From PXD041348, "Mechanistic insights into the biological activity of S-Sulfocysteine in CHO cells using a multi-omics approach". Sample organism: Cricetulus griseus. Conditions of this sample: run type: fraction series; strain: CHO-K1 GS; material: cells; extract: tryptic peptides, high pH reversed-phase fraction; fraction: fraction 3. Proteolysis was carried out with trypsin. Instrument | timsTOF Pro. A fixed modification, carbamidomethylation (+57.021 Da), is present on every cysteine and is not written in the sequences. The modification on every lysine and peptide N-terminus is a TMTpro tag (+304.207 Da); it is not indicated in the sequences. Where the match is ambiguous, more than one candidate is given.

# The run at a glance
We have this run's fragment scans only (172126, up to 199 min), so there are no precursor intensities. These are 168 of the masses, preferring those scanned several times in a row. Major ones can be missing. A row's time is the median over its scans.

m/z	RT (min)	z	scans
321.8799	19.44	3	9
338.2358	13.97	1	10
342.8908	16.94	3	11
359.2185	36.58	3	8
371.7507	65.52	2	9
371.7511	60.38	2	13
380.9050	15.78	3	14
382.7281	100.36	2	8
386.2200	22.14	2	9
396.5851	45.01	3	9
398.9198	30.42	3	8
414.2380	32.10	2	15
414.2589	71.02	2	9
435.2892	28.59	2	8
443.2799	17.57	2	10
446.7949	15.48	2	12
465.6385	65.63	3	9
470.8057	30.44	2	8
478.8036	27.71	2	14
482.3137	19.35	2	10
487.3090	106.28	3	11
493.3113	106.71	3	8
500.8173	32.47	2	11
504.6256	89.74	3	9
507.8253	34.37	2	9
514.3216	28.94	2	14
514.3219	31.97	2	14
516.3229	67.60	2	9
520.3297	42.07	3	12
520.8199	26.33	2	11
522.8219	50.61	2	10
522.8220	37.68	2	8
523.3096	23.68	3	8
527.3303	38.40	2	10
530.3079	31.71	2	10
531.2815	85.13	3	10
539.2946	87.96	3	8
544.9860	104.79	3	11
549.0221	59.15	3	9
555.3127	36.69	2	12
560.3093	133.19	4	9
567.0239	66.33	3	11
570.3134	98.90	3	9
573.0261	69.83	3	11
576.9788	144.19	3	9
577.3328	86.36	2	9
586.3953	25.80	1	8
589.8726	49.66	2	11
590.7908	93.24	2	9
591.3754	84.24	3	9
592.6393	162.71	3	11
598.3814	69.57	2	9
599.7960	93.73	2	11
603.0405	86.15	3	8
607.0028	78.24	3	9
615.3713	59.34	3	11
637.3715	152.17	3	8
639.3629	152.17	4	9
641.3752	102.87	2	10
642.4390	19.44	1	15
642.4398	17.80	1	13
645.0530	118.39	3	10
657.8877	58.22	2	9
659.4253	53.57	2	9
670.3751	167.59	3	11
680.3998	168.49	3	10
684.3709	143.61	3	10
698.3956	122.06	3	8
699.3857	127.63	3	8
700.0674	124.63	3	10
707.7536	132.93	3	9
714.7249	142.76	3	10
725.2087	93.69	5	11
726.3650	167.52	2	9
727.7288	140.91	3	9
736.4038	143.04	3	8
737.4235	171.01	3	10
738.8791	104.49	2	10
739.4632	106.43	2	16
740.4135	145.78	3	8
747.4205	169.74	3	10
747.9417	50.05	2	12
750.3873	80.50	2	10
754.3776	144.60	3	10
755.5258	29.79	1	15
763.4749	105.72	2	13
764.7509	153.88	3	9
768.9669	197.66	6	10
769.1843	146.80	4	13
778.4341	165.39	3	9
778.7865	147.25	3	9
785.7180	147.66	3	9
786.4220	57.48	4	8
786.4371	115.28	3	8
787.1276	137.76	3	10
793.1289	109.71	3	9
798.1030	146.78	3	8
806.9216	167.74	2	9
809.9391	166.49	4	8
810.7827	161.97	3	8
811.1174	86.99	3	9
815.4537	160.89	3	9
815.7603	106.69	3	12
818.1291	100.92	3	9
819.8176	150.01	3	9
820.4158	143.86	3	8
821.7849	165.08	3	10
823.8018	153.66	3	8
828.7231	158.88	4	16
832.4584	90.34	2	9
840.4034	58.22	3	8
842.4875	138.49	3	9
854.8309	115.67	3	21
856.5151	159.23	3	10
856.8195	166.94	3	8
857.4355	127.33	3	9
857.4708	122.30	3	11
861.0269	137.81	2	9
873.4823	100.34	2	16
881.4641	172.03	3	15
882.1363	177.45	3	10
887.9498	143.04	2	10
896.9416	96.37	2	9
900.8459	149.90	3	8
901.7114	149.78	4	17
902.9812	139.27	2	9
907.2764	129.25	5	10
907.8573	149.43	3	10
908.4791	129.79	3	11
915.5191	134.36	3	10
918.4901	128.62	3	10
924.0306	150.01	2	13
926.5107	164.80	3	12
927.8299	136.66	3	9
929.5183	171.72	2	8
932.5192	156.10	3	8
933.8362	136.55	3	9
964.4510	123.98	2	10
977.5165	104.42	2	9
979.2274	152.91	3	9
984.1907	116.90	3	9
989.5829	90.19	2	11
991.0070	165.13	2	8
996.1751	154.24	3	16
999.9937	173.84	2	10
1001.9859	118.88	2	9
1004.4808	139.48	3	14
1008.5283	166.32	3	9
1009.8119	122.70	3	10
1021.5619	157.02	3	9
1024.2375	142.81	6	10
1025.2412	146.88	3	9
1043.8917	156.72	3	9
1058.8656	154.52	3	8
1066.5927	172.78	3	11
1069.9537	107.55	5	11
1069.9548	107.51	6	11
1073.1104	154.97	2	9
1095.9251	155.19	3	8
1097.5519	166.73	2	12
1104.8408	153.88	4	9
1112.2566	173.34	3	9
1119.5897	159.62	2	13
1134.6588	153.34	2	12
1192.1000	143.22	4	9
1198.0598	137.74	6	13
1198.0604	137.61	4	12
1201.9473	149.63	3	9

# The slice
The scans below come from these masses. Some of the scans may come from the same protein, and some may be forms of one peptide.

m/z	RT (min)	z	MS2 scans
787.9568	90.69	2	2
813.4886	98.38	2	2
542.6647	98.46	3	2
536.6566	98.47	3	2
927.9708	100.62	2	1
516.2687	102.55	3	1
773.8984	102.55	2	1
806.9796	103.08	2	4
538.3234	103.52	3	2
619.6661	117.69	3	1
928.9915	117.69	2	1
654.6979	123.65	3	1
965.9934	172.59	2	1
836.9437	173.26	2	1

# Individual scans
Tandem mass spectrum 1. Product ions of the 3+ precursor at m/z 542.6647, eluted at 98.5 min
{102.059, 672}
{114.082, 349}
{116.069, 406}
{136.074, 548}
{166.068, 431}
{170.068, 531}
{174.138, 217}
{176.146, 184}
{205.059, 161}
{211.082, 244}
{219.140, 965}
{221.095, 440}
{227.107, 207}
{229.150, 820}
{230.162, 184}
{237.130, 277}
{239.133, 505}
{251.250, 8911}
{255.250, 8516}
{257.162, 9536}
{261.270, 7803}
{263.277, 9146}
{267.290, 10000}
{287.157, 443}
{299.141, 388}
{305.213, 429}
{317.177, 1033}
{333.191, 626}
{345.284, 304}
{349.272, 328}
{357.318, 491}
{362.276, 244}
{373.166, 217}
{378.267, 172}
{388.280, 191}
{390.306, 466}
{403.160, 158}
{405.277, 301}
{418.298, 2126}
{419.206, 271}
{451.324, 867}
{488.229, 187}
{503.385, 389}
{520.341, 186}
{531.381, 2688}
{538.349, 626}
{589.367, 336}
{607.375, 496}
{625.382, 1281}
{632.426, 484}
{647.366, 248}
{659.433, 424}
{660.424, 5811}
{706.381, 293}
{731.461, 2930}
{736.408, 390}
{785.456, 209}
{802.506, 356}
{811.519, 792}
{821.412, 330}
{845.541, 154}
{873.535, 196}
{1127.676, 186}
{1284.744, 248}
Candidate peptides:
1) LLEAAAQSSK [very high, 99%]
Source protein: Plectin (LOC113834516, A0A8C2MMS6)
Assignments: [(451.32, "y1"), (538.35, "y2"), (625.38, "y3"), (418.30, "b1"), (531.38, "b2"), (660.42, "b3"), (731.46, "b4"), (873.54, "b6"), (520.34, "y2-H2O"), (607.38, "y3-H2O"), (736.41, "y4-NH3"), (390.31, "a1"), (503.39, "a2"), (632.43, "a3"), (845.54, "a6"), (305.21, "intact tag")]

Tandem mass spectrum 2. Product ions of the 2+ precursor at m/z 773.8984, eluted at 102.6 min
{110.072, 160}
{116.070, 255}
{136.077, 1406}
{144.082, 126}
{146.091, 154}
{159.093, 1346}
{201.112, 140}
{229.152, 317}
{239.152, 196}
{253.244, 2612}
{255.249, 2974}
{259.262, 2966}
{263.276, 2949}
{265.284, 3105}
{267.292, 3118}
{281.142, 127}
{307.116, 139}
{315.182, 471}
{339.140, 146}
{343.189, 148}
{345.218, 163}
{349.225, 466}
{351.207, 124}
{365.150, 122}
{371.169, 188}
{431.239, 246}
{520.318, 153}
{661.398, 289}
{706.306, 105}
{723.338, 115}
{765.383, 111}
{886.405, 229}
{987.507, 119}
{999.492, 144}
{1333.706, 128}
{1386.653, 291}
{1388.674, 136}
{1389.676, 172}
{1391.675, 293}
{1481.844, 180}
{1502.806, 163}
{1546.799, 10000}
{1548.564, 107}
Candidate peptides:
1) GWLYYEAGQR [high, 90%]
Source protein: Plectin (LOC113834516, A0A8C2MMS6)
Assignments: [(431.24, "y4"), (723.34, "y6"), (886.41, "y7"), (999.49, "y8"), (661.40, "b3"), (987.51, "b5"), (706.31, "y6-NH3"), (520.32, "a2"), (765.38, "parent-NH3 2+"), (1546.80, "parent"), (136.08, "immonium Y"), (159.09, "immonium W")]

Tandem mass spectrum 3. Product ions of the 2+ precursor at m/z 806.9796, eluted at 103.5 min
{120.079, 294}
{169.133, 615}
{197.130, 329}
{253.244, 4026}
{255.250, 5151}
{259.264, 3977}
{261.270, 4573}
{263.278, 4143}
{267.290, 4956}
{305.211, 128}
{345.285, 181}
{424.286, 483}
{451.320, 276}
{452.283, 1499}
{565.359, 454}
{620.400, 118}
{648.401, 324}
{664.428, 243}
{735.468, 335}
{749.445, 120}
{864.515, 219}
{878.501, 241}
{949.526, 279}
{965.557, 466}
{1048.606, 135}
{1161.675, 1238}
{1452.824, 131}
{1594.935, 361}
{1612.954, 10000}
Candidate peptides:
1) FPVTEAVNK [high, 90%]
Source protein: Plectin (LOC113834516, A0A8C2MMS6)
Assignments: [(451.32, "y1"), (565.36, "y2"), (664.43, "y3"), (735.47, "y4"), (864.52, "y5"), (965.56, "y6"), (1161.68, "y8"), (452.28, "b1"), (648.40, "b3"), (749.45, "b4"), (878.50, "b5"), (949.53, "b6"), (1048.61, "b7"), (424.29, "a1"), (620.40, "a3"), (1612.95, "parent"), (120.08, "immonium F")]

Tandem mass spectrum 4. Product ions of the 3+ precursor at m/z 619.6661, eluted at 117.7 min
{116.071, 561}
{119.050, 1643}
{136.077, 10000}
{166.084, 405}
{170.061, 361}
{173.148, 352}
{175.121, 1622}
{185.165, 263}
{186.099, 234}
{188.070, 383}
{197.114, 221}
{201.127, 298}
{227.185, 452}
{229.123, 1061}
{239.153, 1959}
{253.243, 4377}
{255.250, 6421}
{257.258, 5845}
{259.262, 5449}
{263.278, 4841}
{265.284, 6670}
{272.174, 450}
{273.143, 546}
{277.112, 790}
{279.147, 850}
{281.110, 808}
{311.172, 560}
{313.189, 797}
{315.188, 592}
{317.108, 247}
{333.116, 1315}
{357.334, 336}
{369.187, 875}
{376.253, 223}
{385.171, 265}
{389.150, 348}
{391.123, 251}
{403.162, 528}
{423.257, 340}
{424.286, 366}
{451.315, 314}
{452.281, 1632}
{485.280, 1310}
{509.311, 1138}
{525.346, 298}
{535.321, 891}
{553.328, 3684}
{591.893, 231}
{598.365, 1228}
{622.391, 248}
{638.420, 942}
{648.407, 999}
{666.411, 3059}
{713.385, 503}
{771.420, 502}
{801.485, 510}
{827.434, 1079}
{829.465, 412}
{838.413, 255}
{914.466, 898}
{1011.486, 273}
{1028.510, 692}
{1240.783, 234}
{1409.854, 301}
Candidate peptides:
1) FTLYNSNDLVNPR [very high, 99%]
Source protein: Polymerase (RNA) I polypeptide E (Polr1e, A0A8C2QDS2)
Assignments: [(175.12, "y1"), (272.17, "y2"), (485.28, "y4"), (598.37, "y5"), (713.39, "y6"), (827.43, "y7"), (914.47, "y8"), (1028.51, "y9"), (452.28, "b1"), (553.33, "b2"), (666.41, "b3"), (829.47, "b4"), (369.19, "y3-NH3"), (1011.49, "y9-NH3"), (535.32, "b2-H2O"), (648.41, "b3-H2O"), (424.29, "a1"), (638.42, "a3"), (801.49, "a4"), (311.17, "int(VNP)"), (317.11, "int(SND)"), (136.08, "immonium Y")]

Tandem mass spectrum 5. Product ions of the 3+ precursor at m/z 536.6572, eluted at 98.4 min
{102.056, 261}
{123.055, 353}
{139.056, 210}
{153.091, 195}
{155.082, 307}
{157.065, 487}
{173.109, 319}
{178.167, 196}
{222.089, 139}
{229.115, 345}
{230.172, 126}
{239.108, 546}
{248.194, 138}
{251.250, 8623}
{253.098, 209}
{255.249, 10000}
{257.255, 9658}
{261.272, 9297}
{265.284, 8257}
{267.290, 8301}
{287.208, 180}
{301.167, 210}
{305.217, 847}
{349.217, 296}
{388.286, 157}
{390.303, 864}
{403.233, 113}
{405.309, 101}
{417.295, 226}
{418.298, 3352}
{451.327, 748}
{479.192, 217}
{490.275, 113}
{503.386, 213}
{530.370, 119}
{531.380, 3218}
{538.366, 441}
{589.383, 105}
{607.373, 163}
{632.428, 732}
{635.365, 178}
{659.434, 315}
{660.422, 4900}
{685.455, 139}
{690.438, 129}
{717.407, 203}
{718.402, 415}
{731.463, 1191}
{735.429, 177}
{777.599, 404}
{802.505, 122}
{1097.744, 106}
Candidate peptides:
1) LLEAAAQSS[-18.0106]K [low, 45%]
2) LLEAAAQS[-18.0106]SK [low, 45%]
The fragments leave the site open.
Source protein: Plectin (LOC113834516, A0A8C2MMS6)
Assignments, assuming the first: [(451.33, "y1"), (607.37, "y3"), (735.43, "y4"), (418.30, "b1"), (531.38, "b2"), (660.42, "b3"), (731.46, "b4"), (802.51, "b5"), (718.40, "y4-NH3"), (390.30, "a1"), (503.39, "a2"), (632.43, "a3"), (102.06, "immonium E")]

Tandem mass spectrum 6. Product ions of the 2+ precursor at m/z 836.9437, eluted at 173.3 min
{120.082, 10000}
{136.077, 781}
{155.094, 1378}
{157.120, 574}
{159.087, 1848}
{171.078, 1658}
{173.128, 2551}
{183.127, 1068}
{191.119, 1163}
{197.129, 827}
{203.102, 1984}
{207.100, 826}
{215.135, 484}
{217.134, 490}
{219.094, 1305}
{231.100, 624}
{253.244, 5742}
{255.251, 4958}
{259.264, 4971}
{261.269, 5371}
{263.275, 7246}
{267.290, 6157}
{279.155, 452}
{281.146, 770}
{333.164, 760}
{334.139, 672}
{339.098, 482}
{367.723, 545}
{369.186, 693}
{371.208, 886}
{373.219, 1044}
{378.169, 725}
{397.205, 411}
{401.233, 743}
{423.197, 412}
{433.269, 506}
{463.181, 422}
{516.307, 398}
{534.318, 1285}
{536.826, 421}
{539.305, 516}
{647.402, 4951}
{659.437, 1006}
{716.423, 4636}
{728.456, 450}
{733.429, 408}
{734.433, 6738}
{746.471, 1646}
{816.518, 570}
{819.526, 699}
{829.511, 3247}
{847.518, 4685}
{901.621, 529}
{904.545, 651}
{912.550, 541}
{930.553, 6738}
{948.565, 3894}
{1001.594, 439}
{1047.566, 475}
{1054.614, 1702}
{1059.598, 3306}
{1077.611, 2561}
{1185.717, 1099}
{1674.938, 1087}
Candidate peptides:
1) AGTLSITEFADML [very high, 99%]
Source protein: Plectin (LOC113834516, A0A8C2MMS6)
Assignments: [(378.17, "y3"), (433.27, "b2"), (534.32, "b3"), (647.40, "b4"), (734.43, "b5"), (847.52, "b6"), (948.57, "b7"), (1077.61, "b8"), (516.31, "b3-H2O"), (716.42, "b5-H2O"), (829.51, "b6-H2O"), (930.55, "b7-H2O"), (1059.60, "b8-H2O"), (819.53, "a6"), (334.14, "int(FAD)"), (463.18, "int(EFAD)"), (120.08, "immonium F")]

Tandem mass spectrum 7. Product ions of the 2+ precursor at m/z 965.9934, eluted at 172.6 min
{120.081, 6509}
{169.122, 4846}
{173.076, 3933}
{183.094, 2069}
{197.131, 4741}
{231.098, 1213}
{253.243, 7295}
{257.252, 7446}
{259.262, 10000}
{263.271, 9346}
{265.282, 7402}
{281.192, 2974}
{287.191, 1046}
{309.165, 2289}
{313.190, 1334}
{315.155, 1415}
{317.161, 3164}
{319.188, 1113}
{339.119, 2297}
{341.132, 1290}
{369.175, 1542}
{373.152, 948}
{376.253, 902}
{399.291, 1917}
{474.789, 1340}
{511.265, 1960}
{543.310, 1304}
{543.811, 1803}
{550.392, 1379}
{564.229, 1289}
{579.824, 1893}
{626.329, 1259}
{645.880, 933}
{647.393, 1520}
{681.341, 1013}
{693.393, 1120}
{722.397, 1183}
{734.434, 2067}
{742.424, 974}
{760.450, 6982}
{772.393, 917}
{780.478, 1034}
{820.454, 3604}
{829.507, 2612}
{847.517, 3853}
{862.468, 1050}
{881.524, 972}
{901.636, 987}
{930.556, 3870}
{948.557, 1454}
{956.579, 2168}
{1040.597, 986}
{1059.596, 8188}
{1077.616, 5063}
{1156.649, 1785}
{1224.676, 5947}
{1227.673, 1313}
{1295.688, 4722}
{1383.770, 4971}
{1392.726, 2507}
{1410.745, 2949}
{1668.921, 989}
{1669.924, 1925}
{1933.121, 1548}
Compared with scan 6, this peptide measures about 258.10 Da heavier. Shared peaks include that scan's b4, b5, b6, b7 and b8.
Candidate peptides:
1) AGTLSITEFADMLSGN [very high, 99%]
Source protein: Plectin (LOC113834516, A0A8C2MMS6)
Assignments: [(376.25, "b1"), (647.39, "b4"), (734.43, "b5"), (847.52, "b6"), (948.56, "b7"), (1077.62, "b8"), (1224.68, "b9"), (1410.75, "b11"), (829.51, "b6-H2O"), (930.56, "b7-H2O"), (1059.60, "b8-H2O"), (1392.73, "b11-H2O"), (120.08, "immonium F")]

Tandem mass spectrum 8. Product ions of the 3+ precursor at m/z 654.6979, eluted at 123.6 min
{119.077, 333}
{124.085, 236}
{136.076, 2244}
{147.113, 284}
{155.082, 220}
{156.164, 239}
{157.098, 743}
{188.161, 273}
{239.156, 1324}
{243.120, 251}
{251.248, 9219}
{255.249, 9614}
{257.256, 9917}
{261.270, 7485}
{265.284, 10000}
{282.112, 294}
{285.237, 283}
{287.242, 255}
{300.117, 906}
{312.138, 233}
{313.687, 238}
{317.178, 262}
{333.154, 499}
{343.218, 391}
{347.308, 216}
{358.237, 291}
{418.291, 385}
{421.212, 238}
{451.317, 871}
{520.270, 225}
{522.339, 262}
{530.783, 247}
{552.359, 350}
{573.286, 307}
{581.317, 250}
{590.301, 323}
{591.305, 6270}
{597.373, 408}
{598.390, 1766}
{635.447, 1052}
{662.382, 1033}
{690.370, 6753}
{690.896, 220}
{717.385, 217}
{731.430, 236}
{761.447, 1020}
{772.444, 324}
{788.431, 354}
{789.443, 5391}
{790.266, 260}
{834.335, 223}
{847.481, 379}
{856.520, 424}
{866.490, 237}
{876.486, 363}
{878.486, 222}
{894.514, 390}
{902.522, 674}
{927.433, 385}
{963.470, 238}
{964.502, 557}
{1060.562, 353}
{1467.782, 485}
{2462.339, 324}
Candidate peptides:
1) NGDVVIPSDYFK [very high, 99%]
Source protein: Neogenin (Neo1, A0A8C2MYE1)
Assignments: [(451.32, "y1"), (598.39, "y2"), (761.45, "y3"), (876.49, "y4"), (1060.56, "y6"), (530.78, "y6 2+"), (591.31, "b3"), (690.37, "b4"), (789.44, "b5"), (902.52, "b6"), (573.29, "b3-H2O"), (662.38, "a4"), (300.12, "int(PSD)"), (136.08, "immonium Y")]

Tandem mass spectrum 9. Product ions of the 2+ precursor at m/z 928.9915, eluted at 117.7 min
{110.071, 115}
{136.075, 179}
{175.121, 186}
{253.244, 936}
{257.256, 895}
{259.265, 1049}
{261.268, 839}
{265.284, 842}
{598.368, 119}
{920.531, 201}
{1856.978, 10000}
Candidate peptides:
1) FTLYNSNDLVNPR [low, 60%]
Source protein: Polymerase (RNA) I polypeptide E (Polr1e, A0A8C2QDS2), if the peptide is right
Assignments: [(175.12, "y1"), (598.37, "y5"), (1856.98, "parent"), (136.08, "immonium Y")]

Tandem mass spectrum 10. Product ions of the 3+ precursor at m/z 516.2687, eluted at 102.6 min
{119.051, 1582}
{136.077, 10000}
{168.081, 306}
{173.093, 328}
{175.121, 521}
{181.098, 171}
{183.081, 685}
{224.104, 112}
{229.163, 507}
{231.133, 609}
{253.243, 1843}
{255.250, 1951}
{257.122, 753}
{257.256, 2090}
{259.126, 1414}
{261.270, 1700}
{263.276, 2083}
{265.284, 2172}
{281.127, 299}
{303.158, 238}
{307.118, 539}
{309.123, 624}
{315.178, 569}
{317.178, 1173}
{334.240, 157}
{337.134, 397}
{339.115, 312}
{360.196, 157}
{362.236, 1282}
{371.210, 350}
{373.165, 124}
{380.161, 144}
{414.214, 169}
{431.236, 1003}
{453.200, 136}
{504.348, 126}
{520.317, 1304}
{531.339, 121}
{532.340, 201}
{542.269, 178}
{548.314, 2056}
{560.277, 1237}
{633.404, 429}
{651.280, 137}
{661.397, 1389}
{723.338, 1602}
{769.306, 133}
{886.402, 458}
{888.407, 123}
The same neutral mass as scan 2, in a different charge state and at about the same time. Shared peaks include that scan's b3, y4, y6 and y7.
Candidate peptides:
1) GWLYYEAGQR [very high, 99%]
Source protein: Plectin (LOC113834516, A0A8C2MMS6)
Assignments: [(175.12, "y1"), (360.20, "y3"), (431.24, "y4"), (560.28, "y5"), (723.34, "y6"), (886.40, "y7"), (362.24, "b1"), (548.31, "b2"), (661.40, "b3"), (414.21, "y4-NH3"), (542.27, "y5-H2O"), (334.24, "a1"), (520.32, "a2"), (633.40, "a3"), (257.12, "int(AGQ)"), (136.08, "immonium Y")]

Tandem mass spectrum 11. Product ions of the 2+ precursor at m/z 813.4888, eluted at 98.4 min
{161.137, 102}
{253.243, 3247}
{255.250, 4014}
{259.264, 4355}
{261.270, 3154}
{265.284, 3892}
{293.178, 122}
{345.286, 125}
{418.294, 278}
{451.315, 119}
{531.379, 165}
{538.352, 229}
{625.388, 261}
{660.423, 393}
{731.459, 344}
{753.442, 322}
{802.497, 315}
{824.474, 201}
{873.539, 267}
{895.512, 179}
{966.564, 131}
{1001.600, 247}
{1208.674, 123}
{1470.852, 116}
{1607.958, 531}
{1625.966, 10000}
Same neutral mass as scan 1, at another charge and at about the same time. Shared peaks include that scan's b1, b2, b3, b4, b6, y1, y2 and y3.
Candidate peptides:
1) LLEAAAQSSK [high, 90%]
Source protein: Plectin (LOC113834516, A0A8C2MMS6)
Assignments: [(451.32, "y1"), (538.35, "y2"), (625.39, "y3"), (753.44, "y4"), (824.47, "y5"), (895.51, "y6"), (966.56, "y7"), (1208.67, "y9"), (418.29, "b1"), (531.38, "b2"), (660.42, "b3"), (731.46, "b4"), (802.50, "b5"), (873.54, "b6"), (1001.60, "b7"), (1625.97, "parent")]

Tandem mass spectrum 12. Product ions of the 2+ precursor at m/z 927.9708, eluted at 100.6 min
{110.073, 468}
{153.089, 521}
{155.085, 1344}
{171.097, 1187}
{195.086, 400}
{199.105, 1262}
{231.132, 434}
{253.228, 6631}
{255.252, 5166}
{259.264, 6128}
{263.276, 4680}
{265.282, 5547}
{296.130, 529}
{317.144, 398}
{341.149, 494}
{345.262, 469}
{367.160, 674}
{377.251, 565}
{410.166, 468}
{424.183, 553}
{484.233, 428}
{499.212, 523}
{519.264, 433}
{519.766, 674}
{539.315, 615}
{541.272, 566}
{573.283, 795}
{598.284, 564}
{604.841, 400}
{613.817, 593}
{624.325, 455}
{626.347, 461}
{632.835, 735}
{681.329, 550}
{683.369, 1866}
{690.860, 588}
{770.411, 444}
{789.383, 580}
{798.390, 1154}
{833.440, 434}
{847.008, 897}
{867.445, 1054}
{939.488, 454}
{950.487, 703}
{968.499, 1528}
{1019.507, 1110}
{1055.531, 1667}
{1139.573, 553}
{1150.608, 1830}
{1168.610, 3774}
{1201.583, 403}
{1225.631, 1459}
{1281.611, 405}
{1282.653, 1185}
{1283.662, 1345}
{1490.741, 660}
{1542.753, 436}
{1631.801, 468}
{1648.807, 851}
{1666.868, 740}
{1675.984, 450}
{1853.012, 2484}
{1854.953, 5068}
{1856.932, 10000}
Candidate peptides:
1) YASGPSTSLGGPESAVA [very high, 99%]
Source protein: Plectin (LOC113834516, A0A8C2MMS6)
Assignments: [(573.28, "y6"), (539.32, "b2"), (626.35, "b3"), (683.37, "b4"), (867.45, "b6"), (968.50, "b7"), (1055.53, "b8"), (1168.61, "b9"), (1225.63, "b10"), (1282.65, "b11"), (950.49, "b7-H2O"), (1150.61, "b9-H2O"), (1490.74, "b13-H2O"), (1648.81, "b15-H2O"), (1283.66, "b11 13C")]

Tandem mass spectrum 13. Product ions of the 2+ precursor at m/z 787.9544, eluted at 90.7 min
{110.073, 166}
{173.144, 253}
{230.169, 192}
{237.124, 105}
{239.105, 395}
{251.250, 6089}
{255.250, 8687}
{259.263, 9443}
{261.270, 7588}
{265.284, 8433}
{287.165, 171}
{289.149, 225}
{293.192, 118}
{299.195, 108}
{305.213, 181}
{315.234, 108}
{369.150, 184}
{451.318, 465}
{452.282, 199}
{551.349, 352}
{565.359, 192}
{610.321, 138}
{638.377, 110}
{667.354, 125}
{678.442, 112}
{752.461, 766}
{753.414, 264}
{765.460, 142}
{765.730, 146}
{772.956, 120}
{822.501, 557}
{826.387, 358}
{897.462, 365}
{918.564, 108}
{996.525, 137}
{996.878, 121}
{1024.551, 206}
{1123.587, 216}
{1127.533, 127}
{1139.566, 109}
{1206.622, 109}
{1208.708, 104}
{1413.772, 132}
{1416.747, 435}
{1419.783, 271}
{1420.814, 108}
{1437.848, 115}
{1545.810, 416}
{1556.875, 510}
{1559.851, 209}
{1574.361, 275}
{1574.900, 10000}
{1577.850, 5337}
Candidate peptides:
1) FVSDGSINK [high, 90%]
Source protein: Metalloendopeptidase (I79_001504, G3GUX9)
Assignments: [(451.32, "y1"), (565.36, "y2"), (678.44, "y3"), (822.50, "y5"), (1024.55, "y7"), (452.28, "b1"), (551.35, "b2"), (638.38, "b3"), (753.41, "b4"), (897.46, "b6"), (1574.90, "parent"), (305.21, "intact tag")]

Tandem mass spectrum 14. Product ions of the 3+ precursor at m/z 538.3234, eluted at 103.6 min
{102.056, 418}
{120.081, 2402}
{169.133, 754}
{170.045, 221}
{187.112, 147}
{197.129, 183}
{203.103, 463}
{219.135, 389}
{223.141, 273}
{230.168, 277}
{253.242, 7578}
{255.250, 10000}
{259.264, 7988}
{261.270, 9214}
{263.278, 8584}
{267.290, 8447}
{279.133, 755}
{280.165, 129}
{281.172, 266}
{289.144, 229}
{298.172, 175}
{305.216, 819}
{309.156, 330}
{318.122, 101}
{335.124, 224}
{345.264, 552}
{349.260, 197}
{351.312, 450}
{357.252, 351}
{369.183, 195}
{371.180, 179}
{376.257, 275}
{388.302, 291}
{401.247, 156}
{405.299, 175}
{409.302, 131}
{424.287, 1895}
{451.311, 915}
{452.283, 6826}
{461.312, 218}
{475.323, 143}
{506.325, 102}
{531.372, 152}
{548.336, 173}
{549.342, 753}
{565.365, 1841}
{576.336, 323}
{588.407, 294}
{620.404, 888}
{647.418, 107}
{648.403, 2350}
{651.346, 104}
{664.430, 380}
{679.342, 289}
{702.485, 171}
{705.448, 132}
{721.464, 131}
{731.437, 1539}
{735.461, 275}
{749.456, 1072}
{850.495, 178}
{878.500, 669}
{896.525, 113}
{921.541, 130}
The same neutral mass as scan 3, at another charge and at about the same time. The peaks in common include that scan's b1, b3, b4, b5, y1, y2, y3 and y4.
Candidate peptides:
1) FPVTEAVNK [very high, 99%]
Source protein: Plectin (LOC113834516, A0A8C2MMS6)
Assignments: [(451.31, "y1"), (565.37, "y2"), (664.43, "y3"), (735.46, "y4"), (452.28, "b1"), (549.34, "b2"), (648.40, "b3"), (749.46, "b4"), (878.50, "b5"), (548.34, "y2-NH3"), (731.44, "b4-H2O"), (424.29, "a1"), (620.40, "a3"), (850.50, "a5"), (102.06, "immonium E"), (120.08, "immonium F"), (305.22, "intact tag")]

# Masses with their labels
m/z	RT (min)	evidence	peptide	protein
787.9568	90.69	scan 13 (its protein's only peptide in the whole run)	FVSDGSINK	Metalloendopeptidase (G3GUX9) (rests on one peptide)
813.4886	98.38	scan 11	LLEAAAQSSK	Plectin (A0A8C2MMS6)
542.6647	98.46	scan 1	LLEAAAQSSK	Plectin (A0A8C2MMS6)
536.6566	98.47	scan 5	LLEAAAQSS[-18.0106]K (site uncertain)	Plectin (A0A8C2MMS6)
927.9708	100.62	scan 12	YASGPSTSLGGPESAVA	Plectin (A0A8C2MMS6)
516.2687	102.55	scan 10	GWLYYEAGQR	Plectin (A0A8C2MMS6)
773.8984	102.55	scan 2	GWLYYEAGQR	Plectin (A0A8C2MMS6)
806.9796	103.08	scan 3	FPVTEAVNK	Plectin (A0A8C2MMS6)
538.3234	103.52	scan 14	FPVTEAVNK	Plectin (A0A8C2MMS6)
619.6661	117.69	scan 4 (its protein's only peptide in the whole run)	FTLYNSNDLVNPR	Polr1e (rests on one peptide)
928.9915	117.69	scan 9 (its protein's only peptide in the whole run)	FTLYNSNDLVNPR (uncertain)	Polr1e, if the peptide is right (rests on one peptide)
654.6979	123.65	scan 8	NGDVVIPSDYFK	Neo1
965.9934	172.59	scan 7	AGTLSITEFADMLSGN	Plectin (A0A8C2MMS6)
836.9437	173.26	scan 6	AGTLSITEFADML	Plectin (A0A8C2MMS6)

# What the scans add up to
- Scans 1, 2, 3, 5, 6, 7, 10, 11, 12 and 14: 6 peptides of Plectin (LOC113834516, A0A8C2MMS6). These scans cover residues 4221-4236, 4327-4335, 4374-4383, 4460-4469 and 4528-4544 of its 4544 residues.